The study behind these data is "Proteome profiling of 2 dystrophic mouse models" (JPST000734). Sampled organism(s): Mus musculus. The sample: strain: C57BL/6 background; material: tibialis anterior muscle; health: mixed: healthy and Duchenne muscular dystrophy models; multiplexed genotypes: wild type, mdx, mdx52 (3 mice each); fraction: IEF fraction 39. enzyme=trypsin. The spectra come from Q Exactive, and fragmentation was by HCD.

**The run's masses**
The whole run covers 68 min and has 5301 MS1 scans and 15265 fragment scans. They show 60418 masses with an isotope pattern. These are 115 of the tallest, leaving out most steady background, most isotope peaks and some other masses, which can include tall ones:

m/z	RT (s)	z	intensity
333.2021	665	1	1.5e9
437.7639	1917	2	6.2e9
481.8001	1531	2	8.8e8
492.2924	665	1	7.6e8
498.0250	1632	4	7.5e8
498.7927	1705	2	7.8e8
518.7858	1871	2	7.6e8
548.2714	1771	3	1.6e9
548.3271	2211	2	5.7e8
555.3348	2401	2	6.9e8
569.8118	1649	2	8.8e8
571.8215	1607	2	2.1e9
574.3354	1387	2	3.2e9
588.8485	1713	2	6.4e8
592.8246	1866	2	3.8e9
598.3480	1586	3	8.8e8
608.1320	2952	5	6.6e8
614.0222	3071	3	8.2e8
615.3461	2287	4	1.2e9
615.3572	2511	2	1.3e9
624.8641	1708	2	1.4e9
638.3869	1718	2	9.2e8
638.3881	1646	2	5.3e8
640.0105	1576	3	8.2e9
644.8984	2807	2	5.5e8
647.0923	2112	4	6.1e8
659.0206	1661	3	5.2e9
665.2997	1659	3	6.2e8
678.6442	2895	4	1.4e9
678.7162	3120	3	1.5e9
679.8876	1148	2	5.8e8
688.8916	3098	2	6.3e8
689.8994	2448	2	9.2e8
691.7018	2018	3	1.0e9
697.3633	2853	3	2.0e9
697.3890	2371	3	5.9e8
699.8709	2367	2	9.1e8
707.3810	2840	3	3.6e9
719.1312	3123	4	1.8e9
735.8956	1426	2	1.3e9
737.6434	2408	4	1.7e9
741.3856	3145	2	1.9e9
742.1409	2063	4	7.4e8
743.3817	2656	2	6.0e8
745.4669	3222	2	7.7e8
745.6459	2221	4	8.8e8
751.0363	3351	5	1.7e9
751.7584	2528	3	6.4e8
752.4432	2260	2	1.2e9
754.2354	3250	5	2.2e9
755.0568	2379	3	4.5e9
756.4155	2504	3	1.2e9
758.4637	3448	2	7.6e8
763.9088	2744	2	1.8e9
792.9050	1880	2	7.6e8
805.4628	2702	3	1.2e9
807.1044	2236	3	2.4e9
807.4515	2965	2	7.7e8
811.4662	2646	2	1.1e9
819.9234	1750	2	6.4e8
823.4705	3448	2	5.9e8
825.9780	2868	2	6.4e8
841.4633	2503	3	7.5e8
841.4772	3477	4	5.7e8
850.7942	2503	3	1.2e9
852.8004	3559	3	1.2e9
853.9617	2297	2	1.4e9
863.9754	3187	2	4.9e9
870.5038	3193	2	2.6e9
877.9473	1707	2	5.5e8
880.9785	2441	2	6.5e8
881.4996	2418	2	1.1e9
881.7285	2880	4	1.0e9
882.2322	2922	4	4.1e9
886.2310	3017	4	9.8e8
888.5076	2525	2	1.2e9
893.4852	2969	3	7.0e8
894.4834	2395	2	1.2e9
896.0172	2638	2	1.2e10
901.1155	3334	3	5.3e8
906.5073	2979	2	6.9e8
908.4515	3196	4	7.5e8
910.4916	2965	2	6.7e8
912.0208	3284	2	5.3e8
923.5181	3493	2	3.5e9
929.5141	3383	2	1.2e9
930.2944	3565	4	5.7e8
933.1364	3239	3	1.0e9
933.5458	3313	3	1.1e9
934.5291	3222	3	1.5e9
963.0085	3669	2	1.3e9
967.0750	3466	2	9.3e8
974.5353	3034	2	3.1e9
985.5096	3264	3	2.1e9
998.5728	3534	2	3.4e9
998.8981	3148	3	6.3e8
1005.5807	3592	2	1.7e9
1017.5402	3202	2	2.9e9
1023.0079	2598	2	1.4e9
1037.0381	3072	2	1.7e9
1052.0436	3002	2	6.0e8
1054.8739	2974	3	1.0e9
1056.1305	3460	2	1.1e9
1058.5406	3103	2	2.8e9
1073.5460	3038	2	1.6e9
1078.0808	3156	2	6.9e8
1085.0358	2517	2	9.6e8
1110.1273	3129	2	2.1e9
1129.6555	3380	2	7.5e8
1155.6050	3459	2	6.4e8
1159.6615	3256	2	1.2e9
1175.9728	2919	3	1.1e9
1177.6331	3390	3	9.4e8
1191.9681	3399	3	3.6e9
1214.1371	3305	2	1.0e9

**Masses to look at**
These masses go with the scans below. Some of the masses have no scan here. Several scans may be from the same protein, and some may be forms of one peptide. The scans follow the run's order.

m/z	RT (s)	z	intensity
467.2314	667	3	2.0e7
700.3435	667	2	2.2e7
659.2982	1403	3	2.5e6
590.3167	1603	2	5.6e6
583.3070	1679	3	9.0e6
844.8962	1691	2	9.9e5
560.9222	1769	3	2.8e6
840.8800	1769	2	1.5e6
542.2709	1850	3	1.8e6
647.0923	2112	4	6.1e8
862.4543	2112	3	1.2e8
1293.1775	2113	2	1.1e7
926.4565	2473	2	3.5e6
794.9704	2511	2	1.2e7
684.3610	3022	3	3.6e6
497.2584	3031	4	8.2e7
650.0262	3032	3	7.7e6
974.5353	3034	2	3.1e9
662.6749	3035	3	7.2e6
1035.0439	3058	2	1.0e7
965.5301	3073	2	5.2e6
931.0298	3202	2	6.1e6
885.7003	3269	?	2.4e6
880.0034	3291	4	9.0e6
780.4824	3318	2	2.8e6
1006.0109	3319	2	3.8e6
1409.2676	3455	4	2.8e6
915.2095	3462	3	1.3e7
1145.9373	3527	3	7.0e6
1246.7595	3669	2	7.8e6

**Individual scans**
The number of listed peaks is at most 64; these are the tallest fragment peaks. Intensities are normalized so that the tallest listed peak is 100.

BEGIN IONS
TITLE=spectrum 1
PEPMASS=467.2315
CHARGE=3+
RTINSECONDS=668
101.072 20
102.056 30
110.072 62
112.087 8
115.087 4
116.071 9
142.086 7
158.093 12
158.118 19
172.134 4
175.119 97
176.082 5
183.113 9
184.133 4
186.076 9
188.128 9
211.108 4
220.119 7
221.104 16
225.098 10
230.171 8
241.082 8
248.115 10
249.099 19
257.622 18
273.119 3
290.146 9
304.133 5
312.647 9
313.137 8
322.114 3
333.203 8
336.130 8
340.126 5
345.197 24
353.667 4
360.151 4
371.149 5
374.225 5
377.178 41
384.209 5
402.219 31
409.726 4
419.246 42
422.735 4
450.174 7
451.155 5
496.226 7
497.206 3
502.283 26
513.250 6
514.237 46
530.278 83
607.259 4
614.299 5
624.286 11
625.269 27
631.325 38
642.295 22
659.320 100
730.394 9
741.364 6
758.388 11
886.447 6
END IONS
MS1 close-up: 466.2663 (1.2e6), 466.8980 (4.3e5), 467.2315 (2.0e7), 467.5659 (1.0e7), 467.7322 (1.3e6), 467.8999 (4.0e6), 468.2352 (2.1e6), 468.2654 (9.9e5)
Assignments: 175.119 -> y1 +R; 290.146 -> y2 +D; 377.178 -> y3 +S; 514.237 -> y4 +H; 257.622 -> y4 2+; 642.295 -> y5 +Q; 741.364 -> y6 +V; 345.197 -> b1 +(tmt)-D; 402.219 -> b2 +G; 530.278 -> b3 +Q; 659.320 -> b4 +E; 758.388 -> b5 +V; 886.447 -> b6 +Q; 158.093 -> y1-NH3; 273.119 -> y2-NH3; 360.151 -> y3-NH3; 496.226 -> y4-H2O; 497.206 -> y4-NH3; 624.286 -> y5-H2O; 625.269 -> y5-NH3; 312.647 -> y5-H2O 2+; 313.137 -> y5-NH3 2+; 384.209 -> b2-H2O; 513.250 -> b3-NH3; 374.225 -> a2; 502.283 -> a3; 631.325 -> a4; 730.394 -> a5; 225.098 -> int. HS; 322.114 -> int. HSD-H2O; 340.126 -> int. HSD; 101.072 -> Imm-Q; 102.056 -> Imm-E; 110.072 -> Imm-H; 112.087 -> Imm-R-NH3; 230.171 -> tag ion
Possible peptides:
#1 (tmt)-DGQEVQHSDR | 99%
Source protein: Titin (Ttn, A2ASS6)

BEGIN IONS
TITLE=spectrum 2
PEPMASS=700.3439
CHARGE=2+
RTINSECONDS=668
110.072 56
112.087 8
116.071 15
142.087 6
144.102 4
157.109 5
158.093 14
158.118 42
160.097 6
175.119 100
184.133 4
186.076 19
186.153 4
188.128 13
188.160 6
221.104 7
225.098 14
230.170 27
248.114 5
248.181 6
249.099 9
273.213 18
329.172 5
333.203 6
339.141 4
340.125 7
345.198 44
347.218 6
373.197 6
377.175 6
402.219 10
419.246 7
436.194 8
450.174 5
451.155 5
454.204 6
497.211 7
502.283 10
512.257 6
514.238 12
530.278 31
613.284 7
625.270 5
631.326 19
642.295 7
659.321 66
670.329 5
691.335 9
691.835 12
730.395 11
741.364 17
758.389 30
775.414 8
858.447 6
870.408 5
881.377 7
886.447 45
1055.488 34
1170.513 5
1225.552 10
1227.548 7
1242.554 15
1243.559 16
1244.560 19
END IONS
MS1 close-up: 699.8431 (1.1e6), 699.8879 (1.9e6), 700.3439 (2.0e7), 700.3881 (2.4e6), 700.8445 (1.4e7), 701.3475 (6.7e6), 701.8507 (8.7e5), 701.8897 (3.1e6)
The same neutral mass as scan 1, in a different charge state and at about the same time. Recurring here: that scan's b4, b5, b6, y1, y3, y4, y5 and y6.
Assignments: 175.119 -> y1 +R; 377.175 -> y3 +SD; 514.238 -> y4 +H; 642.295 -> y5 +Q; 741.364 -> y6 +V; 870.408 -> y7 +E; 1055.488 -> y9 +GQ; 345.198 -> b1 +(tmt)-D; 402.219 -> b2 +G; 530.278 -> b3 +Q; 659.321 -> b4 +E; 758.389 -> b5 +V; 886.447 -> b6 +Q; 512.257 -> b7 2+ +H; 613.284 -> b9 2+ +SD; 157.109 -> y1-H2O; 158.093 -> y1-NH3; 497.211 -> y4-NH3; 625.270 -> y5-NH3; 502.283 -> a3; 631.326 -> a4; 730.395 -> a5; 858.447 -> a6; 691.335 -> precursor-H2O 2+; 691.835 -> precursor-NH3 2+; 225.098 -> int. HS; 340.125 -> int. HSD; 110.072 -> Imm-H; 112.087 -> Imm-R-NH3; 230.170 -> tag ion
Possible peptides:
#1 (tmt)-DGQEVQHSDR | 99%
Source protein: Titin (Ttn, A2ASS6)

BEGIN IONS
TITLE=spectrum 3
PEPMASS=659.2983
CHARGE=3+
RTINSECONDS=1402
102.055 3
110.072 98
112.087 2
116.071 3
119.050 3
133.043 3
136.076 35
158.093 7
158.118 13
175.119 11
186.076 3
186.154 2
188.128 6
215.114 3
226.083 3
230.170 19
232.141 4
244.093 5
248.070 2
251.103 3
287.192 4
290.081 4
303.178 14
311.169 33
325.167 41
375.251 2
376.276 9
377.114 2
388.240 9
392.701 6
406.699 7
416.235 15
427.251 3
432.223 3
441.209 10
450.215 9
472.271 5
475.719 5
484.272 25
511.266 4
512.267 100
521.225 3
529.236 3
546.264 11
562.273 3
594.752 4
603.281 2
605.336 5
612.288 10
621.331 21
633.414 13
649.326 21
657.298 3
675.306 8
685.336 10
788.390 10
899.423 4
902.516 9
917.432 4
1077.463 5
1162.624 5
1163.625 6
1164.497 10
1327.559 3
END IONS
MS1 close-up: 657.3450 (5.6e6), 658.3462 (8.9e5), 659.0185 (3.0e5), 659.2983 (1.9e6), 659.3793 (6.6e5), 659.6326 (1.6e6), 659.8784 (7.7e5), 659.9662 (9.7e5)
Assignments: 175.119 -> y1 +R; 232.141 -> y2 +G; 303.178 -> y3 +A; 432.223 -> y4 +E; 546.264 -> y5 +N; 675.306 -> y6 +E; 788.390 -> y7 +I; 917.432 -> y8 +E; 1077.463 -> y9 +C(cam); 1164.497 -> y10 +S; 1327.559 -> y11 +Y; 287.192 -> b1 +(tmt)-G; 512.267 -> b4 +D(-h2o)AG; 649.326 -> b5 +H; 325.167 -> b5 2+; 406.699 -> b6 2+ +Y; 899.423 -> b7 +S; 450.215 -> b7 2+; 594.752 -> b9 2+ +C(cam)E; 158.093 -> y1-NH3; 215.114 -> y2-NH3; 529.236 -> y5-NH3; 657.298 -> y6-H2O; 441.209 -> b7-H2O 2+; 521.225 -> b8-H2O 2+; 427.251 -> a3; 484.272 -> a4; 621.331 -> a5; 226.083 -> int. D(-h2o)AG; 244.093 -> int. EN; 248.070 -> int. SC(cam); 251.103 -> int. YS; 290.081 -> int. C(cam)E; 377.114 -> int. SC(cam)E; 102.055 -> Imm-E; 110.072 -> Imm-H; 112.087 -> Imm-R-NH3; 133.043 -> Imm-C(cam); 136.076 -> Imm-Y; 230.170 -> tag ion
Possible peptides:
#1 (tmt)-GD(-h2o)AGHYSC(cam)EIENEAGR | 85%
Source protein: Titin (Ttn, A2ASS6)

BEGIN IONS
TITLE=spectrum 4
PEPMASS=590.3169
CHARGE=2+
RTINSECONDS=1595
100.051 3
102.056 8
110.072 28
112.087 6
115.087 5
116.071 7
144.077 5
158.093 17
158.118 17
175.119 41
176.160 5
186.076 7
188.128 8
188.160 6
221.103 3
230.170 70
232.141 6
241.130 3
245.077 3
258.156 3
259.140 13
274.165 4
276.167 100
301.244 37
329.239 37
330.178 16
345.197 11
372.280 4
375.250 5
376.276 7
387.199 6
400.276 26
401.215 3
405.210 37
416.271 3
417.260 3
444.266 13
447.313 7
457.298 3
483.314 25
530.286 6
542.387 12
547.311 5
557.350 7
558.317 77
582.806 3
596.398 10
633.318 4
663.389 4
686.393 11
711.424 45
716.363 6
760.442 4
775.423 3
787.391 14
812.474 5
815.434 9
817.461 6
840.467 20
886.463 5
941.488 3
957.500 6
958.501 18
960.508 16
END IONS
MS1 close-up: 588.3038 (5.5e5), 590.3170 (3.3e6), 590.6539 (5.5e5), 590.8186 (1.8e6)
Assignments: 175.119 -> y1 +R; 276.167 -> y2 +T; 405.210 -> y3 +E; 633.318 -> y5 +ID; 329.239 -> b1 +(tmt)-V; 400.276 -> b2 +A; 547.311 -> b3 +M(ox); 775.423 -> b5 +ID; 158.093 -> y1-NH3; 258.156 -> y2-H2O; 259.140 -> y2-NH3; 387.199 -> y3-H2O; 716.363 -> y6-CH4SO; 787.391 -> y7-CH4SO; 483.314 -> b3-CH4SO; 596.398 -> b4-CH4SO; 711.424 -> b5-CH4SO; 840.467 -> b6-CH4SO; 886.463 -> b6-H2O; 301.244 -> a1; 372.280 -> a2; 558.317 -> precursor-CH4SO 2+; 102.056 -> Imm-E; 112.087 -> Imm-R-NH3; 230.170 -> tag ion
Possible peptides:
#1 (tmt)-VAM(ox)IDETR | 99%
Source protein: MICOS complex subunit Mic60 (Immt, Q8CAQ8)

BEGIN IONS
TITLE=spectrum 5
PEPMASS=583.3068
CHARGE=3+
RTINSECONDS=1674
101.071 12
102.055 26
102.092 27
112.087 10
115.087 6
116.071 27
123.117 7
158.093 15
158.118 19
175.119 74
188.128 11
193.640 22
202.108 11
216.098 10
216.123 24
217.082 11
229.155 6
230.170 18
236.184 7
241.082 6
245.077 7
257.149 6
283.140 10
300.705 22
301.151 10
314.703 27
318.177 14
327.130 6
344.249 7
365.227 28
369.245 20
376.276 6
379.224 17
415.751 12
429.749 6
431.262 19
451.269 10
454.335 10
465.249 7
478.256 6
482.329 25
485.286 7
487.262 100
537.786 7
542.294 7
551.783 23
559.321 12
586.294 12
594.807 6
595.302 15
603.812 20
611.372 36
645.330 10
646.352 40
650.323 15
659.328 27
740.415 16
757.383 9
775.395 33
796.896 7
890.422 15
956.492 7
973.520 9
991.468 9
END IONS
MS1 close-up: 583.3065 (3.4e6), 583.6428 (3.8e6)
Assignments: 175.119 -> y1 +R; 318.177 -> y2 +E(me); 431.262 -> y3 +L; 559.321 -> y4 +Q; 646.352 -> y5 +S; 775.395 -> y6 +E; 890.422 -> y7 +D; 991.468 -> y8 +T; 193.640 -> b1 2+ +(tmt)-R; 314.703 -> b3 2+ +LE; 379.224 -> b4 2+ +E; 429.749 -> b5 2+ +T; 973.520 -> b6 +D; 487.262 -> b6 2+; 551.783 -> b7 2+ +E; 595.302 -> b8 2+ +S; 659.328 -> b9 2+ +Q; 158.093 -> y1-NH3; 301.151 -> y2-NH3; 542.294 -> y4-NH3; 757.383 -> y6-H2O; 482.329 -> b2-NH3; 611.372 -> b3-NH3; 740.415 -> b4-NH3; 956.492 -> b6-NH3; 478.256 -> b6-H2O 2+; 586.294 -> b8-H2O 2+; 650.323 -> b9-H2O 2+; 216.098 -> int. SQ; 217.082 -> int. TD; 229.155 -> int. LE(me)-CO; 245.077 -> int. DE; 257.149 -> int. LE(me); 101.071 -> Imm-Q; 102.055 -> Imm-E; 112.087 -> Imm-R-NH3; 230.170 -> tag ion
Possible peptides:
#1 (tmt)-RLEETDESQLE(me)R | 90%
Source protein: Titin (Ttn, A2ASS6)

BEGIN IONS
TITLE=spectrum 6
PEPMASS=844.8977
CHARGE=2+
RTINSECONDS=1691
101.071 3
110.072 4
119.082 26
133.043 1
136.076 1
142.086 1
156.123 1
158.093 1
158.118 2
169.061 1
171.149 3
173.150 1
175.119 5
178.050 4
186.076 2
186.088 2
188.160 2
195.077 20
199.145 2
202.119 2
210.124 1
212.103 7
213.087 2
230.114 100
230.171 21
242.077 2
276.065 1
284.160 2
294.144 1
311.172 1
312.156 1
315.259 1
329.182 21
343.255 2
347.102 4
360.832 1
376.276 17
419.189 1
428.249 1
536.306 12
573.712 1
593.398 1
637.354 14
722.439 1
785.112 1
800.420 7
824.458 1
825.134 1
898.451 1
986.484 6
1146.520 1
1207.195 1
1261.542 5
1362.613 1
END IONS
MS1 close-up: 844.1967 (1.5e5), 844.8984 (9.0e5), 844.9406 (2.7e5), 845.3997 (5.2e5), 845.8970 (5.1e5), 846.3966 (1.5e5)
Assignments: 376.276 -> y1 +K(tmt); 536.306 -> y2 +C(cam); 637.354 -> y3 +T; 800.420 -> y4 +Y; 986.484 -> y6 +GE; 1146.520 -> y7 +C(cam); 1261.542 -> y8 +D; 230.114 -> b2 +TQ; 329.182 -> b3 +V; 428.249 -> b4 +V; 212.103 -> b2-H2O; 213.087 -> b2-NH3; 311.172 -> b3-H2O; 312.156 -> b3-NH3; 202.119 -> a2; 171.149 -> int. VV-CO; 199.145 -> int. VV; 276.065 -> int. DC(cam); 347.102 -> int. C(cam)GE; 101.071 -> Imm-Q; 133.043 -> Imm-C(cam); 136.076 -> Imm-Y; 230.171 -> tag ion
Possible peptides:
#1 TQVVDC(cam)GEYTC(cam)K(tmt) | 99%
Source protein: Titin (Ttn, A2ASS6)

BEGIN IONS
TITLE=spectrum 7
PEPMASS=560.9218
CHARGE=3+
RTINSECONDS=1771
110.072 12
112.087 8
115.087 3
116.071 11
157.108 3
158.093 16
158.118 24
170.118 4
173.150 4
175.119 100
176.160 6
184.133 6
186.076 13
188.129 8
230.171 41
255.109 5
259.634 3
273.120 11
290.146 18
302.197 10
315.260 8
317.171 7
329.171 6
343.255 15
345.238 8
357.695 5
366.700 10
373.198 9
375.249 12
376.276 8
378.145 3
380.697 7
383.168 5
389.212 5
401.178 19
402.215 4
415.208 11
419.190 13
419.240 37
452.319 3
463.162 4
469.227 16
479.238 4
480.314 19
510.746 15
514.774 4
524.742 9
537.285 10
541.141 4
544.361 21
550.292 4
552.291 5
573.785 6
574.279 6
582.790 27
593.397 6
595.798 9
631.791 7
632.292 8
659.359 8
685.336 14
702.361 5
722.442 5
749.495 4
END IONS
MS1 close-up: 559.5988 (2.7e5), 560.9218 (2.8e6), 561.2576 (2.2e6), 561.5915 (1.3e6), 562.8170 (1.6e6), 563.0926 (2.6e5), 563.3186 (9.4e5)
Assignments: 175.119 -> y1 +R; 290.146 -> y2 +D; 419.190 -> y3 +E; 343.255 -> b1 +(tmt)-I; 480.314 -> b2 +H; 593.397 -> b3 +L; 380.697 -> b4 2+ +E(ca); 524.742 -> b6 2+ +C(cam)Q; 574.279 -> b7 2+ +V; 631.791 -> b8 2+ +D; 157.108 -> y1-H2O; 158.093 -> y1-NH3; 273.120 -> y2-NH3; 401.178 -> y3-H2O; 315.260 -> a1; 452.319 -> a2; 110.072 -> Imm-H; 112.087 -> Imm-R-NH3; 230.171 -> tag ion; 632.292 -> b8 2+ isotope
Possible peptides:
#1 (tmt)-IHLEC(cam)QVDEDR and a calcium ion in place of two protons (+37.947 Da), position not fixed by the fragments | 90%
Source protein: Titin (Ttn, A2ASS6)

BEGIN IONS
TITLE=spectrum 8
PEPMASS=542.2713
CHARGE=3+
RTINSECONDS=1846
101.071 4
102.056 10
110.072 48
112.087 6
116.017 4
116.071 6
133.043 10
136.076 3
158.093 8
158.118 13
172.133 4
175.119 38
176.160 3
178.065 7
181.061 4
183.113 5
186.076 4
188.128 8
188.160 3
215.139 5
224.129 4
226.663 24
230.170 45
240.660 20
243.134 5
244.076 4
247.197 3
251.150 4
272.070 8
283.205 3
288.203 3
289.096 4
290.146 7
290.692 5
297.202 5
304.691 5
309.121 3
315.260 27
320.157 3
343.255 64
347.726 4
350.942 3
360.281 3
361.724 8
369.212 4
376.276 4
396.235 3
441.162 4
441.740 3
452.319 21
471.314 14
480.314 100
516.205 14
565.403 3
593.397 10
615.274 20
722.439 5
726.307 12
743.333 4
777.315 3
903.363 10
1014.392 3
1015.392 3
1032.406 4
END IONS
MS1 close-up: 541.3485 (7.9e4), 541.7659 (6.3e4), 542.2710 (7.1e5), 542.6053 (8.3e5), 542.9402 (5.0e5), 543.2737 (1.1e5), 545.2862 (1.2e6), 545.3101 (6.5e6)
Compared with scan 7, the neutral mass is about 55.95 Da lighter. The peaks in common include that scan's b1, b2, b3, y1 and y2.
Assignments: 175.119 -> y1 +R; 290.146 -> y2 +D; 516.205 -> y4 +D(-h2o)E; 615.274 -> y5 +V; 743.333 -> y6 +Q; 903.363 -> y7 +C(cam); 1032.406 -> y8 +E; 343.255 -> b1 +(tmt)-I; 480.314 -> b2 +H; 240.660 -> b2 2+; 593.397 -> b3 +L; 297.202 -> b3 2+; 722.439 -> b4 +E; 361.724 -> b4 2+; 441.740 -> b5 2+ +C(cam); 158.093 -> y1-NH3; 726.307 -> y6-NH3; 1014.392 -> y8-H2O; 315.260 -> a1; 452.319 -> a2; 565.403 -> a3; 215.139 -> int. LE-CO; 243.134 -> int. LE; 251.150 -> int. HL; 289.096 -> int. C(cam)Q; 441.162 -> int. VD(-h2o)ED; 101.071 -> Imm-Q; 102.056 -> Imm-E; 110.072 -> Imm-H; 112.087 -> Imm-R-NH3; 133.043 -> Imm-C(cam); 230.170 -> tag ion; 1015.392 -> y8-H2O isotope
Possible peptides:
#1 (tmt)-IHLEC(cam)QVD(-h2o)EDR | 75%
#2 (tmt)-IHLEC(cam)QVDE(-h2o)DR | 10%
These differ only in where the modification sits.
Source protein: Titin (Ttn, A2ASS6)

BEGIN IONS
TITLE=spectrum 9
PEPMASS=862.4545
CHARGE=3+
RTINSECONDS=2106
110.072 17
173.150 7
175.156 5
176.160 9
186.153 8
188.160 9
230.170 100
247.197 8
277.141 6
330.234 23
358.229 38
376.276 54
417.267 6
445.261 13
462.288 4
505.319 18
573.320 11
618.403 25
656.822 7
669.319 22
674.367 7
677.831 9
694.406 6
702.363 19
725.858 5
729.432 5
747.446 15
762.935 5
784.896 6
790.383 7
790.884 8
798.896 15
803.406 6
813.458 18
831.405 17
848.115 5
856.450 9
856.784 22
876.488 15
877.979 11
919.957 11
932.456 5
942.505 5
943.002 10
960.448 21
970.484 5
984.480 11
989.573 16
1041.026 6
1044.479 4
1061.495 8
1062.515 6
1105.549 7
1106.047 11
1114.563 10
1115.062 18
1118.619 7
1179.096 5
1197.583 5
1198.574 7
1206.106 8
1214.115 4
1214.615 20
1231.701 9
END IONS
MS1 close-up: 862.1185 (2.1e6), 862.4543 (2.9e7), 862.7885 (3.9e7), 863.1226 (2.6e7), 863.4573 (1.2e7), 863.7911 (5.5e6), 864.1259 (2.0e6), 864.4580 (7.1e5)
Assignments: 376.276 -> y1 +K(tmt); 505.319 -> y2 +E; 618.403 -> y3 +L; 747.446 -> y4 +E; 876.488 -> y5 +E; 989.573 -> y6 +I; 1118.619 -> y7 +E; 1231.701 -> y8 +L; 694.406 -> y9 2+ +R; 762.935 -> y10 2+ +H; 813.458 -> y11 2+ +T; 877.979 -> y12 2+ +E; 942.505 -> y13 2+ +E; 1114.563 -> y16 2+ +SQE; 358.229 -> b1 +(tmt)-Q; 445.261 -> b2 +S; 573.320 -> b3 +Q; 702.363 -> b4 +E; 831.405 -> b5 +E; 960.448 -> b6 +E; 1061.495 -> b7 +T; 677.831 -> b9 2+ +HR; 798.896 -> b11 2+ +LE; 919.957 -> b13 2+ +IE; 984.480 -> b14 2+ +E; 1041.026 -> b15 2+ +L; 1105.549 -> b16 2+ +E; 729.432 -> y4-H2O; 1106.047 -> y16-NH3 2+; 669.319 -> b9-NH3 2+; 725.858 -> b10-NH3 2+; 790.383 -> b11-NH3 2+; 330.234 -> a1; 417.267 -> a2; 674.367 -> a4; 803.406 -> a5; 932.456 -> a6; 856.450 -> precursor-H2O 3+; 856.784 -> precursor-NH3 3+; 110.072 -> Imm-H; 230.170 -> tag ion; 790.884 -> b11-NH3 2+ isotope; 943.002 -> y13 2+ isotope; 1115.062 -> y16 2+ isotope
Possible peptides:
#1 (tmt)-QSQEEETHRLEIEELEK(tmt) | 99%
Source protein: Titin (Ttn, A2ASS6)

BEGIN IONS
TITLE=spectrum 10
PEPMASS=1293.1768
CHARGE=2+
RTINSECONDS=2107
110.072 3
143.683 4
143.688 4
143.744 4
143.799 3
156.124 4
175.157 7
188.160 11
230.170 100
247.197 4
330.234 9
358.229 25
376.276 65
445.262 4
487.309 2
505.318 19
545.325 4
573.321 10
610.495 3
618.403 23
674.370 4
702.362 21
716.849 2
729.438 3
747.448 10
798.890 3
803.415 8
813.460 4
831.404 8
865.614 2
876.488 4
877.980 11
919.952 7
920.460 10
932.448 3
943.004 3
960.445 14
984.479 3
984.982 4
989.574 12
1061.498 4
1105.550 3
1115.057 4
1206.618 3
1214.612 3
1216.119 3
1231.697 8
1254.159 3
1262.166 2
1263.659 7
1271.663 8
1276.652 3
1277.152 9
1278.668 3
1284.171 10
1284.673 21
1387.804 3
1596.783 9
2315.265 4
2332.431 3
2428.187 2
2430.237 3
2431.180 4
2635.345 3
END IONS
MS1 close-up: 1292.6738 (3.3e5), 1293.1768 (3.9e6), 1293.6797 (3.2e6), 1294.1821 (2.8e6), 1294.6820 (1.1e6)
The same neutral mass as scan 9, at another charge and at about the same time. The peaks in common include scan 9's y2, y3, y4, y5, y6, y8, y11 2+ and y12 2+.
Assignments: 376.276 -> y1 +K(tmt); 505.318 -> y2 +E; 618.403 -> y3 +L; 747.448 -> y4 +E; 876.488 -> y5 +E; 989.574 -> y6 +I; 1231.697 -> y8 +LE; 1387.804 -> y9 +R; 813.460 -> y11 2+ +TH; 877.980 -> y12 2+ +E; 358.229 -> b1 +(tmt)-Q; 445.262 -> b2 +S; 573.321 -> b3 +Q; 702.362 -> b4 +E; 831.404 -> b5 +E; 960.445 -> b6 +E; 1061.498 -> b7 +T; 1596.783 -> b11; 798.890 -> b11 2+; 919.952 -> b13 2+ +IE; 984.479 -> b14 2+ +E; 1105.550 -> b16 2+ +LE; 487.309 -> y2-H2O; 729.438 -> y4-H2O; 330.234 -> a1; 545.325 -> a3; 674.370 -> a4; 803.415 -> a5; 932.448 -> a6; 1284.171 -> precursor-H2O 2+; 1284.673 -> precursor-NH3 2+; 110.072 -> Imm-H; 230.170 -> tag ion; 920.460 -> b13 2+ isotope; 984.982 -> b14 2+ isotope
Possible peptides:
#1 (tmt)-QSQEEETHRLEIEELEK(tmt) | 99%
Source protein: Titin (Ttn, A2ASS6)

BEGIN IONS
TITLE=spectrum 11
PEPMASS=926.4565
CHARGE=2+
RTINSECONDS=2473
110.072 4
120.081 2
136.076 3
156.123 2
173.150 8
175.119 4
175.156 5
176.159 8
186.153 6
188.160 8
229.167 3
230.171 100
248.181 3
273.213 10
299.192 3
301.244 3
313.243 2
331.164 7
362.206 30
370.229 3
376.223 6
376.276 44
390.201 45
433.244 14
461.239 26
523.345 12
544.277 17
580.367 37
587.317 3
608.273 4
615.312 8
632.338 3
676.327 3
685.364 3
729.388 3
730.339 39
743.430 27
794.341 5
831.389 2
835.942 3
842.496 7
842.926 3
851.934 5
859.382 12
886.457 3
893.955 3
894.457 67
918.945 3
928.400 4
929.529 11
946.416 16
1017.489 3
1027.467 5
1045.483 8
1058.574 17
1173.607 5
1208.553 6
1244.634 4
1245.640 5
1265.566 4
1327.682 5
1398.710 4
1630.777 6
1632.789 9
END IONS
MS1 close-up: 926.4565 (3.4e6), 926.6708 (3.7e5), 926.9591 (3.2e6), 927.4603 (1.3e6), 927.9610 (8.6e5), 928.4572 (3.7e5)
Assignments: 376.276 -> y1 +K(tmt); 523.345 -> y2 +F; 580.367 -> y3 +G; 743.430 -> y4 +Y; 842.496 -> y5 +V; 929.529 -> y6 +S; 1058.574 -> y7 +E; 1173.607 -> y8 +D; 1244.634 -> y9 +A; 390.201 -> b1 +(tmt)-C(cam); 461.239 -> b2 +A; 608.273 -> b3 +M(ox); 794.341 -> b5 +AD; 1327.682 -> y10-CH4SO; 1398.710 -> y11-CH4SO; 544.277 -> b3-CH4SO; 615.312 -> b4-CH4SO; 730.339 -> b5-CH4SO; 859.382 -> b6-CH4SO; 946.416 -> b7-CH4SO; 1045.483 -> b8-CH4SO; 1208.553 -> b9-CH4SO; 1265.566 -> b10-CH4SO; 362.206 -> a1; 433.244 -> a2; 894.457 -> precursor-CH4SO 2+; 120.081 -> Imm-F; 136.076 -> Imm-Y; 230.171 -> tag ion; 1245.640 -> y9 isotope
Possible peptides:
#1 (tmt)-C(cam)AM(ox)ADESVYGFK(tmt) | 99%
Source protein: Titin (Ttn, A2ASS6)

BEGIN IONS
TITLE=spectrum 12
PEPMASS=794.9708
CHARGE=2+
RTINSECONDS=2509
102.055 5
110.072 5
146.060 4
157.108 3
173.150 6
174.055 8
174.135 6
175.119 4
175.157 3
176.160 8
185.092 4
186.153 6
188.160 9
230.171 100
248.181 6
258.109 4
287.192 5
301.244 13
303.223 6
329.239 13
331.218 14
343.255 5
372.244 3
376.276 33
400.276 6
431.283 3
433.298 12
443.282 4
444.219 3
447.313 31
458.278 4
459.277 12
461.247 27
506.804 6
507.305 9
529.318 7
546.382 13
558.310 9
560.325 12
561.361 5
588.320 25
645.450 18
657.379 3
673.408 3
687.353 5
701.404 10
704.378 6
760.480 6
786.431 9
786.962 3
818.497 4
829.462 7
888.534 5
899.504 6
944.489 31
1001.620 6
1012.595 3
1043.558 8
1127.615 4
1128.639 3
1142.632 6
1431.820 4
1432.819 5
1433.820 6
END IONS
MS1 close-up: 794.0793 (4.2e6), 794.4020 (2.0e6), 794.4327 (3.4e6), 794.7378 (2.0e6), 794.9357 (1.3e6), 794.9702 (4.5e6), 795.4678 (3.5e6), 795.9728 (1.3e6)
Assignments: 376.276 -> y1 +K(tmt); 447.313 -> y2 +A; 546.382 -> y3 +V; 645.450 -> y4 +V; 760.480 -> y5 +D; 888.534 -> y6 +Q; 1001.620 -> y7 +L; 331.218 -> b1 +(tmt)-T; 459.277 -> b2 +Q; 588.320 -> b3 +E; 701.404 -> b4 +L; 829.462 -> b5 +Q; 944.489 -> b6 +D; 1043.558 -> b7 +V; 1142.632 -> b8 +V; 303.223 -> a1; 431.283 -> a2; 560.325 -> a3; 673.408 -> a4; 102.055 -> Imm-E; 230.171 -> tag ion
Possible peptides:
#1 (tmt)-TQELQDVVAK(tmt) | 99%
Source protein: Titin (Ttn, A2ASS6)

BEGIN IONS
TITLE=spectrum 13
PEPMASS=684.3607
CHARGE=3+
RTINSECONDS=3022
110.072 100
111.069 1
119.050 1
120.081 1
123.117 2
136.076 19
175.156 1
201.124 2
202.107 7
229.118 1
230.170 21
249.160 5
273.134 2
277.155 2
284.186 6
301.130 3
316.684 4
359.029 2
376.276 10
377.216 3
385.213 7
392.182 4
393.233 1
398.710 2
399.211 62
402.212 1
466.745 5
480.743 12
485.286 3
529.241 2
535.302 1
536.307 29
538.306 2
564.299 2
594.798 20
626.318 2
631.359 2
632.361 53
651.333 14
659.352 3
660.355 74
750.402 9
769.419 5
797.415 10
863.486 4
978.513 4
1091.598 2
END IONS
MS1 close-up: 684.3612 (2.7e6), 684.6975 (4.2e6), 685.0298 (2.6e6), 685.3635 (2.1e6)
Assignments: 376.276 -> y1 +K(tmt); 536.307 -> y2 +C(cam); 651.333 -> y3 +D; 750.402 -> y4 +V; 863.486 -> y5 +I; 978.513 -> y6 +D; 1091.598 -> y7 +L; 393.233 -> b1 +(tmt)-Y; 660.355 -> b4 +D(-h2o)GI; 797.415 -> b5 +H; 399.211 -> b5 2+; 480.743 -> b6 2+ +Y; 594.798 -> b8 2+ +LD; 632.361 -> a4; 769.419 -> a5; 201.124 -> int. LD-CO; 229.118 -> int. LD; 249.160 -> int. YL-CO; 273.134 -> int. HY-CO; 277.155 -> int. YL; 301.130 -> int. HY; 392.182 -> int. YLD; 529.241 -> int. HYLD; 110.072 -> Imm-H; 136.076 -> Imm-Y; 230.170 -> tag ion
Possible peptides:
#1 (tmt)-YD(-h2o)GIHYLDIVDC(cam)K(tmt) | 85%
Source protein: Titin (Ttn, A2ASS6)

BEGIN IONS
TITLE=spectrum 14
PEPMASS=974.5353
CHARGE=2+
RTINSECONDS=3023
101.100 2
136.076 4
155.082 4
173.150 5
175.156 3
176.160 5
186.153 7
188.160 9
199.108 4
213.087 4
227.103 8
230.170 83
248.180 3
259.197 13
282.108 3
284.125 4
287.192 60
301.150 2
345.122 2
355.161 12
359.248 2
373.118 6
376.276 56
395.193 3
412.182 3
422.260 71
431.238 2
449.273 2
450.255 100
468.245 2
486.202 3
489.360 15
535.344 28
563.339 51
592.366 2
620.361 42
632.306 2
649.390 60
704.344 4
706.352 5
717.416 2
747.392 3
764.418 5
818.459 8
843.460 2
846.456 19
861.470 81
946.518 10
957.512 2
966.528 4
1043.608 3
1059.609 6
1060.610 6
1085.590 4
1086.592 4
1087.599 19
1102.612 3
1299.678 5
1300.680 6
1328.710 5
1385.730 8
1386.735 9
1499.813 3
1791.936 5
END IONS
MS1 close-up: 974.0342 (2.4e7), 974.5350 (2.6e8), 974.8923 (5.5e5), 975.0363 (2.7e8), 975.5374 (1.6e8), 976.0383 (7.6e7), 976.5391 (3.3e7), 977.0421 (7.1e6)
Assignments: 376.276 -> y1 +K(tmt); 489.360 -> y2 +L; 649.390 -> y3 +C(cam); 764.418 -> y4 +D; 861.470 -> y5 +P; 1102.612 -> y7 +QL; 1328.710 -> y9 +PE; 1385.730 -> y10 +G; 287.192 -> b1 +(tmt)-G; 450.255 -> b2 +Y; 563.339 -> b3 +L; 620.361 -> b4 +G; 717.416 -> b5 +P; 846.456 -> b6 +E; 1087.599 -> b8 +QL; 1299.678 -> b10 +PD; 359.248 -> y1-NH3; 747.392 -> y4-NH3; 843.460 -> y5-H2O; 1085.590 -> y7-NH3; 259.197 -> a1; 422.260 -> a2; 535.344 -> a3; 592.366 -> a4; 818.459 -> a6; 1059.609 -> a8; 155.082 -> int. GP; 199.108 -> int. PE-CO; 213.087 -> int. PD; 227.103 -> int. PE; 284.125 -> int. GPE; 355.161 -> int. PEQ; 373.118 -> int. PDC(cam); 412.182 -> int. GPEQ; 468.245 -> int. PEQL; 486.202 -> int. LPDC(cam); 136.076 -> Imm-Y; 230.170 -> tag ion; 1060.610 -> a8 isotope; 1086.592 -> y7-NH3 isotope; 1300.680 -> b10 isotope; 1386.735 -> y10 isotope
Possible peptides:
#1 (tmt)-GYLGPEQLPDC(cam)LK(tmt) | 99%
Source protein: Malate dehydrogenase, mitochondrial (Mdh2, P08249)

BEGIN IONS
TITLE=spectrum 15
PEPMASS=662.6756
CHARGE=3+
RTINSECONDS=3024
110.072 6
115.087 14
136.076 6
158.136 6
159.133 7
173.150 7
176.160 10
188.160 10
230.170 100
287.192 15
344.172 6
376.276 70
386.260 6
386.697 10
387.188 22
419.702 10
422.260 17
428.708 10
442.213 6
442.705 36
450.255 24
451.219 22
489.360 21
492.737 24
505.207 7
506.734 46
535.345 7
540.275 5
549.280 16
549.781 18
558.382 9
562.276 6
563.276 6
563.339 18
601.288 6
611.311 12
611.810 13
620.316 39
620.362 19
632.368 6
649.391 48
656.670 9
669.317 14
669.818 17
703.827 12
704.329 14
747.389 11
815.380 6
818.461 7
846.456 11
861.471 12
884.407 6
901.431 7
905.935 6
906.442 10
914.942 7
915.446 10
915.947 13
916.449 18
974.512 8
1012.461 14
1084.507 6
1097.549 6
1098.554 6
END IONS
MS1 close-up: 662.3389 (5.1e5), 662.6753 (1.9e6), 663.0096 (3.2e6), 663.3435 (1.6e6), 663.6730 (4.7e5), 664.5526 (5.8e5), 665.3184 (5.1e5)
Against scan 14, the neutral mass is about 37.95 Da heavier. Recurring here: that scan's b1, b2, b3, b4, y1, y2, y3 and y5. Shifted by that mass: scan 14's b6 to 884.407.
Assignments: 376.276 -> y1 +K(tmt); 489.360 -> y2 +L; 649.391 -> y3 +C(cam); 861.471 -> y5 +PD; 287.192 -> b1 +(tmt)-G; 450.255 -> b2 +Y; 563.339 -> b3 +L; 620.362 -> b4 +G; 884.407 -> b6 +PE(ca); 1012.461 -> b7 +Q; 632.368 -> y3-NH3; 747.389 -> y4-NH3; 703.827 -> y10-NH3 2+; 422.260 -> a2; 535.345 -> a3; 656.670 -> precursor-H2O 3+; 136.076 -> Imm-Y; 230.170 -> tag ion; 704.329 -> y10-NH3 2+ isotope
Possible peptides:
#1 (tmt)-GYLGPEQLPDC(cam)LK(tmt) and a calcium ion in place of two protons (+37.947 Da), position not fixed by the fragments | 90%
Source protein: Malate dehydrogenase, mitochondrial (Mdh2, P08249)

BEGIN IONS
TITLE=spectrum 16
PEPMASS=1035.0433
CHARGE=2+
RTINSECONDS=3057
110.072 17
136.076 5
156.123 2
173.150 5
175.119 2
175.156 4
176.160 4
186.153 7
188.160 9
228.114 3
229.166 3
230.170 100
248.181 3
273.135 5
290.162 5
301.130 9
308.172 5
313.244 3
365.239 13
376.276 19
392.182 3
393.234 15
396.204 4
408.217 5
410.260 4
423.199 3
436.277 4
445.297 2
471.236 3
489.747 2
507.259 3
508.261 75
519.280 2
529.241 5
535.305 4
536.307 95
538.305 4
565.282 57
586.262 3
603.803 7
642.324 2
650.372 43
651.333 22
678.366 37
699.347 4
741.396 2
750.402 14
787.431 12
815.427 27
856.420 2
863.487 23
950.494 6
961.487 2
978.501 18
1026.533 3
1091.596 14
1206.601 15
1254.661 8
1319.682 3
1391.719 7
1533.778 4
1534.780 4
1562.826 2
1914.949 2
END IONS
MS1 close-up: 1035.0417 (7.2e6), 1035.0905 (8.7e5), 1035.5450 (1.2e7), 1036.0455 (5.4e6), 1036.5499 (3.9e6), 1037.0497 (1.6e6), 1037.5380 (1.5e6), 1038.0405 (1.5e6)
Compared with scan 13, this peptide measures about 18.01 Da heavier. The peaks in common include scan 13's b1, y1, y2, y3, y4, y5 and y7. Shifted by that mass, divided by the ion's charge: that scan's b4 to 678.366, b5 to 815.427, b6 2+ to 489.747, b8 2+ to 603.803.
Assignments: 376.276 -> y1 +K(tmt); 536.307 -> y2 +C(cam); 651.333 -> y3 +D; 750.402 -> y4 +V; 863.487 -> y5 +I; 1091.596 -> y7 +LD; 1254.661 -> y8 +Y; 1391.719 -> y9 +H; 393.234 -> b1 +(tmt)-Y; 508.261 -> b2 +D; 565.282 -> b3 +G; 678.366 -> b4 +I; 815.427 -> b5 +H; 489.747 -> b6 2+ +Y; 1206.601 -> b8 +LD; 603.803 -> b8 2+; 1319.682 -> b9 +I; 1533.778 -> b11 +VD; 519.280 -> y2-NH3; 961.487 -> y6-NH3; 365.239 -> a1; 650.372 -> a4; 787.431 -> a5; 1026.533 -> precursor-NH3 2+; 273.135 -> int. HY-CO; 301.130 -> int. HY; 308.172 -> int. GIH; 392.182 -> int. YLD; 423.199 -> int. DGIH; 471.236 -> int. GIHY; 529.241 -> int. HYLD; 110.072 -> Imm-H; 136.076 -> Imm-Y; 230.170 -> tag ion; 1534.780 -> b11 isotope
Possible peptides:
#1 (tmt)-YDGIHYLDIVDC(cam)K(tmt) | 99%
Source protein: Titin (Ttn, A2ASS6)

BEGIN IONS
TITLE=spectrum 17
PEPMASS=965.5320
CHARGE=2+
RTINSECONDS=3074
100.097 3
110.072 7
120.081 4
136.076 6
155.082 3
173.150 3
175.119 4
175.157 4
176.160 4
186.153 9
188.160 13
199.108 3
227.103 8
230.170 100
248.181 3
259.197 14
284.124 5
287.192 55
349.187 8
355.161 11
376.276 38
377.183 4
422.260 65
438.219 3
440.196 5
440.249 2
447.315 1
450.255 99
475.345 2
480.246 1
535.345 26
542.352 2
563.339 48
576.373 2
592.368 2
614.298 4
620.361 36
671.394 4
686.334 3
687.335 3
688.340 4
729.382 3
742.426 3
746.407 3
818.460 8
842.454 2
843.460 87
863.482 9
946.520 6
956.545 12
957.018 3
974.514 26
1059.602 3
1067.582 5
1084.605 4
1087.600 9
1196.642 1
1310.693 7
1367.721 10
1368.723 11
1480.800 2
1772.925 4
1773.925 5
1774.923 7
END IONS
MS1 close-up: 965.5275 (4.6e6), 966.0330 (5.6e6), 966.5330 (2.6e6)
Compared with scan 14, the neutral mass is about 18.01 Da lighter. The peaks in common include that scan's b1, b2, b3, b4, b8 and y1. Moved by the same mass: scan 14's y4 to 746.407, y5 to 843.460, y7 to 1084.605, y9 to 1310.693, y10 to 1367.721.
Assignments: 376.276 -> y1 +K(tmt); 746.407 -> y4 +D(-h2o)C(cam)L; 843.460 -> y5 +P; 956.545 -> y6 +L; 1084.605 -> y7 +Q; 1310.693 -> y9 +PE; 1367.721 -> y10 +G; 1480.800 -> y11 +L; 287.192 -> b1 +(tmt)-G; 450.255 -> b2 +Y; 563.339 -> b3 +L; 620.361 -> b4 +G; 974.514 -> b7 +PEQ; 1087.600 -> b8 +L; 729.382 -> y4-NH3; 1067.582 -> y7-NH3; 259.197 -> a1; 422.260 -> a2; 535.345 -> a3; 592.368 -> a4; 946.520 -> a7; 1059.602 -> a8; 957.018 -> precursor-NH3 2+; 155.082 -> int. GP; 199.108 -> int. PE-CO; 227.103 -> int. PE; 284.124 -> int. GPE; 355.161 -> int. PEQ; 136.076 -> Imm-Y; 230.170 -> tag ion; 1368.723 -> y10 isotope
Possible peptides:
#1 (tmt)-GYLGPEQLPD(-h2o)C(cam)LK(tmt) | 90%
Source protein: Malate dehydrogenase, mitochondrial (Mdh2, P08249)

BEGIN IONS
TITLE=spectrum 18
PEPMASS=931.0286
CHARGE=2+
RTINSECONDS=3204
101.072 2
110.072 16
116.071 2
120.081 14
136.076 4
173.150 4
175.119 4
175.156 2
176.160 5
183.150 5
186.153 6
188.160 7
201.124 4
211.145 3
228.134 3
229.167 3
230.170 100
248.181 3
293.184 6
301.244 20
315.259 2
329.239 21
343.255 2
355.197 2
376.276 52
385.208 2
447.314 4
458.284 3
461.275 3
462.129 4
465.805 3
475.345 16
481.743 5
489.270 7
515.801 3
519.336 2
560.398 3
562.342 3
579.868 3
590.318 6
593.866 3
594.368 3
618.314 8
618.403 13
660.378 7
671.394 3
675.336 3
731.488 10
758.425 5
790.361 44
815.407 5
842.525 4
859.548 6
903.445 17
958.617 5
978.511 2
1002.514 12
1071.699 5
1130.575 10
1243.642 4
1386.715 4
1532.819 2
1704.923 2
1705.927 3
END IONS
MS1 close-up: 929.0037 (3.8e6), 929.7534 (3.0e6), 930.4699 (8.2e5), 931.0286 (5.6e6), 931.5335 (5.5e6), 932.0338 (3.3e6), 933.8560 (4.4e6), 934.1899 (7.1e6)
Assignments: 376.276 -> y1 +K(tmt); 475.345 -> y2 +V; 618.403 -> y3 +E(me); 731.488 -> y4 +L; 859.548 -> y5 +Q; 958.617 -> y6 +V; 1071.699 -> y7 +I; 593.866 -> y8 2+ +D; 1532.819 -> y11 +C(cam)EG; 329.239 -> b1 +(tmt)-V; 489.270 -> b2 +C(cam); 618.314 -> b3 +E; 675.336 -> b4 +G; 790.361 -> b5 +D; 903.445 -> b6 +I; 1002.514 -> b7 +V; 1130.575 -> b8 +Q; 1386.715 -> b10 +LE(me); 842.525 -> y5-NH3; 301.244 -> a1; 461.275 -> a2; 590.318 -> a3; 228.134 -> int. VQ; 385.208 -> int. QLE(me); 462.129 -> int. C(cam)EGD; 101.072 -> Imm-Q; 230.170 -> tag ion; 594.368 -> y8 2+ isotope
Possible peptides:
#1 (tmt)-VC(cam)EGDIVQLE(me)VK(tmt) | 90%
Source protein: Titin (Ttn, A2ASS6)

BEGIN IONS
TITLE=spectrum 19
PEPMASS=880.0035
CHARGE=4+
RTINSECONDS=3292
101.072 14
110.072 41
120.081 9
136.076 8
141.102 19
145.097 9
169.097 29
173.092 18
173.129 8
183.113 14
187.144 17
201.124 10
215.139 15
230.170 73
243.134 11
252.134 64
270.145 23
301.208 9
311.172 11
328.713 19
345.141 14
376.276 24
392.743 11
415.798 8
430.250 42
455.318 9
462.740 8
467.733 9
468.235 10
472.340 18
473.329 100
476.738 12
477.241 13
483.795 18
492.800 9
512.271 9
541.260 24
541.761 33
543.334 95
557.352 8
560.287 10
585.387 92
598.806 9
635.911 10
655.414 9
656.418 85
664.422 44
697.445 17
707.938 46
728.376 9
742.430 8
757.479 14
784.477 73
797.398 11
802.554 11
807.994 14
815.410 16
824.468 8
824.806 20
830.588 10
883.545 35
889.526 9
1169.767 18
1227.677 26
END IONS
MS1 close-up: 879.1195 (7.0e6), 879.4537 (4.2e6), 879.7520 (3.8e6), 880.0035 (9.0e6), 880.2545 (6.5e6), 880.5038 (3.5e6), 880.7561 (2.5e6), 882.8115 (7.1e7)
Assignments: 376.276 -> y1 +K(tmt); 473.329 -> y2 +P; 830.588 -> y3 +K(tmt); 415.798 -> y3 2+; 472.340 -> y4 2+ +L; 1169.767 -> y6 +PE; 585.387 -> y6 2+; 635.911 -> y7 2+ +T; 664.422 -> y8 2+ +G; 707.938 -> y9 2+ +S; 757.479 -> y10 2+ +V; 807.994 -> y11 2+ +T; 889.526 -> y12 2+ +Y; 301.208 -> b1 +(tmt)-A; 430.250 -> b2 +E; 543.334 -> b3 +L; 656.418 -> b4 +I; 784.477 -> b5 +Q; 883.545 -> b6 +V; 1227.677 -> b10; 455.318 -> y2-H2O; 655.414 -> y8-H2O 2+; 141.102 -> int. PA-CO; 145.097 -> int. TA-CO; 169.097 -> int. PA; 173.092 -> int. TA; 173.129 -> int. VT-CO; 183.113 -> int. VT-H2O; 187.144 -> int. TL-CO; 201.124 -> int. VT; 215.139 -> int. TL; 243.134 -> int. EL; 252.134 -> int. PAT-H2O; 270.145 -> int. PAT; 345.141 -> int. TAGD; 512.271 -> int. PATLE; 697.445 -> int. PELK(tmt); 101.072 -> Imm-Q; 136.076 -> Imm-Y; 230.170 -> tag ion
Possible peptides:
#1 (tmt)-AELIQVTAGDPATLEYTVSGTPELK(tmt)PK(tmt) via the M+1 peak | 99%
Source protein: Titin (Ttn, A2ASS6)

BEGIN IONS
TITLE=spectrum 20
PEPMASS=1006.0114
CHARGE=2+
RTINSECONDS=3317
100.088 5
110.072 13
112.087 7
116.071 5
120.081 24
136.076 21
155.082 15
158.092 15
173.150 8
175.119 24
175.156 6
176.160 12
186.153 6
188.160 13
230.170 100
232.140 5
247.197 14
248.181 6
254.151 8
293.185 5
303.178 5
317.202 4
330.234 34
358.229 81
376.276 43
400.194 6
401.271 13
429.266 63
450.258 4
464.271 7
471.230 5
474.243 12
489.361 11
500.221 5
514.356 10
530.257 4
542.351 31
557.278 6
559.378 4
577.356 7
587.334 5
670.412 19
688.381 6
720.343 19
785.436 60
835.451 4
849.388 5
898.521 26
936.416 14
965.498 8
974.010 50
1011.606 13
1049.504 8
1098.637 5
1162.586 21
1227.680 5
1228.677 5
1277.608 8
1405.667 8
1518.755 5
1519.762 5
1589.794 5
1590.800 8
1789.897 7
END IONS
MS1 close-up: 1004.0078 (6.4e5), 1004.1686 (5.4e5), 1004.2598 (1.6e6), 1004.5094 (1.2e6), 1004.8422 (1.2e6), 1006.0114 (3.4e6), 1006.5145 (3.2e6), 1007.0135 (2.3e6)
Assignments: 175.119 -> y1 +R; 232.140 -> y2 +G; 303.178 -> y3 +A; 474.243 -> y5 +GN; 358.229 -> b1 +(tmt)-Q; 429.266 -> b2 +A; 542.351 -> b3 +L; 670.412 -> b4 +Q; 785.436 -> b5 +D; 898.521 -> b6 +L; 1011.606 -> b7 +L; 1098.637 -> b8 +S; 1227.680 -> b9 +E; 158.092 -> y1-NH3; 400.194 -> y4-NH3; 557.278 -> y6-CH4SO; 720.343 -> y7-CH4SO; 849.388 -> y8-CH4SO; 936.416 -> y9-CH4SO; 1049.504 -> y10-CH4SO; 1162.586 -> y11-CH4SO; 1277.608 -> y12-CH4SO; 1405.667 -> y13-CH4SO; 1518.755 -> y14-CH4SO; 1589.794 -> y15-CH4SO; 1519.762 -> b11-H2O; 330.234 -> a1; 401.271 -> a2; 514.356 -> a3; 974.010 -> precursor-CH4SO 2+; 112.087 -> Imm-R-NH3; 136.076 -> Imm-Y; 230.170 -> tag ion; 1228.677 -> b9 isotope; 1590.800 -> y15-CH4SO isotope
Possible peptides:
#1 (tmt)-QALQDLLSEYM(ox)GNAGR | 99%
Source protein: Catenin alpha-1 (Ctnna1, P26231)

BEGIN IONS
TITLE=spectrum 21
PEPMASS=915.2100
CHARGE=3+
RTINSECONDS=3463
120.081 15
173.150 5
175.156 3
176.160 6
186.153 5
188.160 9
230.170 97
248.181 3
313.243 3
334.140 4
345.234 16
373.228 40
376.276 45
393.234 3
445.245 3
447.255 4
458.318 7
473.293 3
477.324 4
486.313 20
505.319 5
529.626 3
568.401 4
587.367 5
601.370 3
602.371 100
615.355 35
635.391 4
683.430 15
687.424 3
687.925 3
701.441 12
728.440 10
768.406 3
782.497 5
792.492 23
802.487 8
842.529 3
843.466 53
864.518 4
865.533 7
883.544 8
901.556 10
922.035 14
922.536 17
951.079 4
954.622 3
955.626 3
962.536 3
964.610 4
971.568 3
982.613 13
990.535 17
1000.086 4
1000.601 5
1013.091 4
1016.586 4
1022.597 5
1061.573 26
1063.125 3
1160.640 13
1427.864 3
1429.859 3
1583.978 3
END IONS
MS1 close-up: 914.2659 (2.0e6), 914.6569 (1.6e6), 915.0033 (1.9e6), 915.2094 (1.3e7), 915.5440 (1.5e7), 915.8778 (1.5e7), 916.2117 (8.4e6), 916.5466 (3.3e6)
Assignments: 376.276 -> y1 +K(tmt); 505.319 -> y2 +E; 602.371 -> y3 +P; 701.441 -> y4 +V; 802.487 -> y5 +T; 901.556 -> y6 +V; 1016.586 -> y7 +D; 687.424 -> y8 2+ +K(tmt); 1583.978 -> y10 +PL; 792.492 -> y10 2+; 951.079 -> y13 2+ +FAV; 373.228 -> b1 +(tmt)-E(me); 486.313 -> b2 +I; 615.355 -> b3 +E; 728.440 -> b4 +L; 843.466 -> b5 +D; 990.535 -> b6 +F; 1061.573 -> b7 +A; 1160.640 -> b8 +V; 864.518 -> b11 2+ +PLK(tmt); 922.035 -> b12 2+ +D; 971.568 -> b13 2+ +V; 683.430 -> y4-H2O; 393.234 -> y5-NH3 2+; 883.544 -> y6-H2O; 1000.086 -> y14-NH3 2+; 1013.091 -> b14-H2O 2+; 345.234 -> a1; 458.318 -> a2; 962.536 -> a6; 334.140 -> int. DFA; 473.293 -> int. K(tmt)D; 568.401 -> int. PLK(tmt); 782.497 -> int. PLK(tmt)DV; 120.081 -> Imm-F; 230.170 -> tag ion; 687.925 -> y8 2+ isotope; 922.536 -> b12 2+ isotope
Possible peptides:
#1 (tmt)-E(me)IELDFAVPLK(tmt)DVTVPEK(tmt) | 90%
Source protein: Titin (Ttn, A2ASS6)

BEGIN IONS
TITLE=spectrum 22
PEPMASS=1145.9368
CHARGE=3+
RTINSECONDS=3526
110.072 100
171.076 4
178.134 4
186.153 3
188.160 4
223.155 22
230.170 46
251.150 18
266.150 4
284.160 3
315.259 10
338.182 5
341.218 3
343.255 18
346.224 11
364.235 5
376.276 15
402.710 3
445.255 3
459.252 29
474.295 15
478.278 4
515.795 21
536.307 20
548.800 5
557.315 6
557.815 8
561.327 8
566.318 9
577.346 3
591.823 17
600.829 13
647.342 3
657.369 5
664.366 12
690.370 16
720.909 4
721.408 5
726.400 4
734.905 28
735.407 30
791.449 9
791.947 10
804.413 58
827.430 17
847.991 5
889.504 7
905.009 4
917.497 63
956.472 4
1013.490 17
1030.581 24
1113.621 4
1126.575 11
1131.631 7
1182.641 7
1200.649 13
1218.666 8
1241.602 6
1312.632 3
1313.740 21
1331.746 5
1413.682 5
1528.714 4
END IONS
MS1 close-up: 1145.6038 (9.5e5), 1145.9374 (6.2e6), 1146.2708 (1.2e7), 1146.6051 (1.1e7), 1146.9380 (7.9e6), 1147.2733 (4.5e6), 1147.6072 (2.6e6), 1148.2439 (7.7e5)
Assignments: 376.276 -> y1 +K(tmt); 536.307 -> y2 +C(cam); 664.366 -> y3 +Q; 827.430 -> y4 +Y; 956.472 -> y5 +E; 1013.490 -> y6 +G; 1126.575 -> y7 +I; 1241.602 -> y8 +D; 1312.632 -> y9 +A; 1413.682 -> y10 +T; 1528.714 -> y11 +D; 343.255 -> b1 +(tmt)-I; 474.295 -> b2 +M; 561.327 -> b3 +S; 690.370 -> b4 +E; 804.413 -> b5 +N; 917.497 -> b6 +L; 1030.581 -> b7 +L; 1131.631 -> b8 +T; 1218.666 -> b9 +S; 1331.746 -> b10 +I; 734.905 -> b11 2+ +H; 791.449 -> b12 2+ +I; 847.991 -> b13 2+ +L; 905.009 -> b14 2+ +N; 647.342 -> y3-NH3; 1113.621 -> b8-H2O; 1200.649 -> b9-H2O; 1313.740 -> b10-H2O; 315.259 -> a1; 889.504 -> a6; 223.155 -> int. IH-CO; 251.150 -> int. IH; 338.182 -> int. SIH; 341.218 -> int. NLL; 364.235 -> int. IHI; 478.278 -> int. HILN; 110.072 -> Imm-H; 230.170 -> tag ion; 735.407 -> b11 2+ isotope; 791.947 -> b12 2+ isotope
Possible peptides:
#1 (tmt)-IMSENLLTSIHILNVDTADIGEYQC(cam)K(tmt) | 99%
Source protein: Titin (Ttn, A2ASS6)

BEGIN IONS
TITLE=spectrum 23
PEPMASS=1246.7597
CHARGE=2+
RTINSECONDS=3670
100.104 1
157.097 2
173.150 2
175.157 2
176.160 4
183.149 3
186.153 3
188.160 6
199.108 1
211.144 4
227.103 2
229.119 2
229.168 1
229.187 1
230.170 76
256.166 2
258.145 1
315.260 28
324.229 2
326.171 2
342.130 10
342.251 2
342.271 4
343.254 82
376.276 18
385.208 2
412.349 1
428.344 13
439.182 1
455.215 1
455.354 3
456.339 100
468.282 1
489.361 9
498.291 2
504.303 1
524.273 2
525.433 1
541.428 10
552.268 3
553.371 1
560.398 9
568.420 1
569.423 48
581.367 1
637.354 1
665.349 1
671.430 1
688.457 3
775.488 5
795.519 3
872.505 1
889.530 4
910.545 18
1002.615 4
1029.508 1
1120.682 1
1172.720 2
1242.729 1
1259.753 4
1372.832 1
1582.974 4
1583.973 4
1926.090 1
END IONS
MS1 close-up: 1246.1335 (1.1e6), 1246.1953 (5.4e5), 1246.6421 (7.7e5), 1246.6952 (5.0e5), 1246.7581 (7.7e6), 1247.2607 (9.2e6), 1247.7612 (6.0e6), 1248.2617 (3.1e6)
Assignments: 376.276 -> y1 +K(tmt); 489.361 -> y2 +L; 560.398 -> y3 +A; 688.457 -> y4 +Q; 775.488 -> y5 +S; 889.530 -> y6 +N; 1002.615 -> y7 +L; 1172.720 -> y9 +GL; 1259.753 -> y10 +S; 1372.832 -> y11 +I; 1582.974 -> y13 +PL; 343.254 -> b1 +(tmt)-L; 456.339 -> b2 +L; 569.423 -> b3 +L; 795.519 -> b5 +PE; 910.545 -> b6 +D; 1120.682 -> b8 +PL; 671.430 -> y4-NH3; 872.505 -> y6-NH3; 1242.729 -> y10-NH3; 315.260 -> a1; 428.344 -> a2; 541.428 -> a3; 183.149 -> int. LP-CO; 199.108 -> int. PE-CO; 211.144 -> int. LP; 227.103 -> int. PE; 258.145 -> int. ISG; 324.229 -> int. LLP; 326.171 -> int. DPL; 342.130 -> int. PED; 439.182 -> int. PEDP; 455.215 -> int. LPED; 468.282 -> int. PLISG; 552.268 -> int. PEDPL; 581.367 -> int. PLISGL; 665.349 -> int. PEDPLI; 230.170 -> tag ion; 1583.973 -> y13 isotope
Possible peptides:
#1 (tmt)-LLLPEDPLISGLLNSQALK(tmt) | 99%
Source protein: Fatty acid synthase (Fasn, P19096)

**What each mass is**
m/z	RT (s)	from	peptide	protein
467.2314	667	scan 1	(tmt)-DGQEVQHSDR	Ttn
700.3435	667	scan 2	(tmt)-DGQEVQHSDR	Ttn
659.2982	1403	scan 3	(tmt)-GD(-h2o)AGHYSC(cam)EIENEAGR	Ttn
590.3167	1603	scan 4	(tmt)-VAM(ox)IDETR	Immt
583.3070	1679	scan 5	(tmt)-RLEETDESQLE(me)R	Ttn
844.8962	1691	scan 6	TQVVDC(cam)GEYTC(cam)K(tmt)	Ttn
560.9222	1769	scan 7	(tmt)-IHLEC(cam)QVDEDR, carrying a calcium ion in place of two protons (+37.947 Da) at an undetermined site	Ttn
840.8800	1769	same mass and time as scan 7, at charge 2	(tmt)-IHLEC(cam)QVDEDR plus a calcium ion in place of two protons (+37.947 Da), site not determined	Ttn
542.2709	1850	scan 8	(tmt)-IHLEC(cam)QVD(-h2o)EDR (site uncertain)	Ttn
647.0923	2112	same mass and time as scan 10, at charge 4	(tmt)-QSQEEETHRLEIEELEK(tmt)	Ttn
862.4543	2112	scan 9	(tmt)-QSQEEETHRLEIEELEK(tmt)	Ttn
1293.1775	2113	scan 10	(tmt)-QSQEEETHRLEIEELEK(tmt)	Ttn
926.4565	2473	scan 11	(tmt)-C(cam)AM(ox)ADESVYGFK(tmt)	Ttn
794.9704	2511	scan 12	(tmt)-TQELQDVVAK(tmt)	Ttn
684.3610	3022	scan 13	(tmt)-YD(-h2o)GIHYLDIVDC(cam)K(tmt)	Ttn
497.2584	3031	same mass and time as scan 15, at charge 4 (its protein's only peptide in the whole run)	(tmt)-GYLGPEQLPDC(cam)LK(tmt) + a calcium ion in place of two protons (+37.947 Da) (site open)	Mdh2 (rests on one peptide)
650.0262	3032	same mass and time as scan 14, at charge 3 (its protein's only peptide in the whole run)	(tmt)-GYLGPEQLPDC(cam)LK(tmt)	Mdh2 (rests on one peptide)
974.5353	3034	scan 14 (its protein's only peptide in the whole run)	(tmt)-GYLGPEQLPDC(cam)LK(tmt)	Mdh2 (rests on one peptide)
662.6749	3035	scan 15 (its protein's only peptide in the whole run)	(tmt)-GYLGPEQLPDC(cam)LK(tmt), carrying a calcium ion in place of two protons (+37.947 Da) at an undetermined site	Mdh2 (rests on one peptide)
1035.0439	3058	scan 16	(tmt)-YDGIHYLDIVDC(cam)K(tmt)	Ttn
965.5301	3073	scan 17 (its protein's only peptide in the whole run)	(tmt)-GYLGPEQLPD(-h2o)C(cam)LK(tmt)	Mdh2 (rests on one peptide)
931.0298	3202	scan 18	(tmt)-VC(cam)EGDIVQLE(me)VK(tmt)	Ttn
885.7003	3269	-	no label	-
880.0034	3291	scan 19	(tmt)-AELIQVTAGDPATLEYTVSGTPELK(tmt)PK(tmt) via the M+1 peak	Ttn
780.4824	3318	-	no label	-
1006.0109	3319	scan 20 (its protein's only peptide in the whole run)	(tmt)-QALQDLLSEYM(ox)GNAGR	Ctnna1 (rests on one peptide)
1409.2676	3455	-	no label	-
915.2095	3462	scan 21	(tmt)-E(me)IELDFAVPLK(tmt)DVTVPEK(tmt)	Ttn
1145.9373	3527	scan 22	(tmt)-IMSENLLTSIHILNVDTADIGEYQC(cam)K(tmt)	Ttn
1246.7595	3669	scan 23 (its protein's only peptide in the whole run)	(tmt)-LLLPEDPLISGLLNSQALK(tmt)	Fasn (rests on one peptide)

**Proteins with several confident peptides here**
- Scans 1, 2, 3, 5, 6, 7, 8, 9, 10, 11, 12, 13, 16, 18, 19, 21 and 22: 13 peptides of Titin (Ttn, A2ASS6). These scans cover residues 1448-1459, 1897-1909, 2183-2192, 2373-2384, 2397-2406, 2775-2786, 4406-4417, 4549-4559, 4911-4937, 6939-6954, 8335-8360, 9503-9519 and 13272-13289 of its 35213 residues.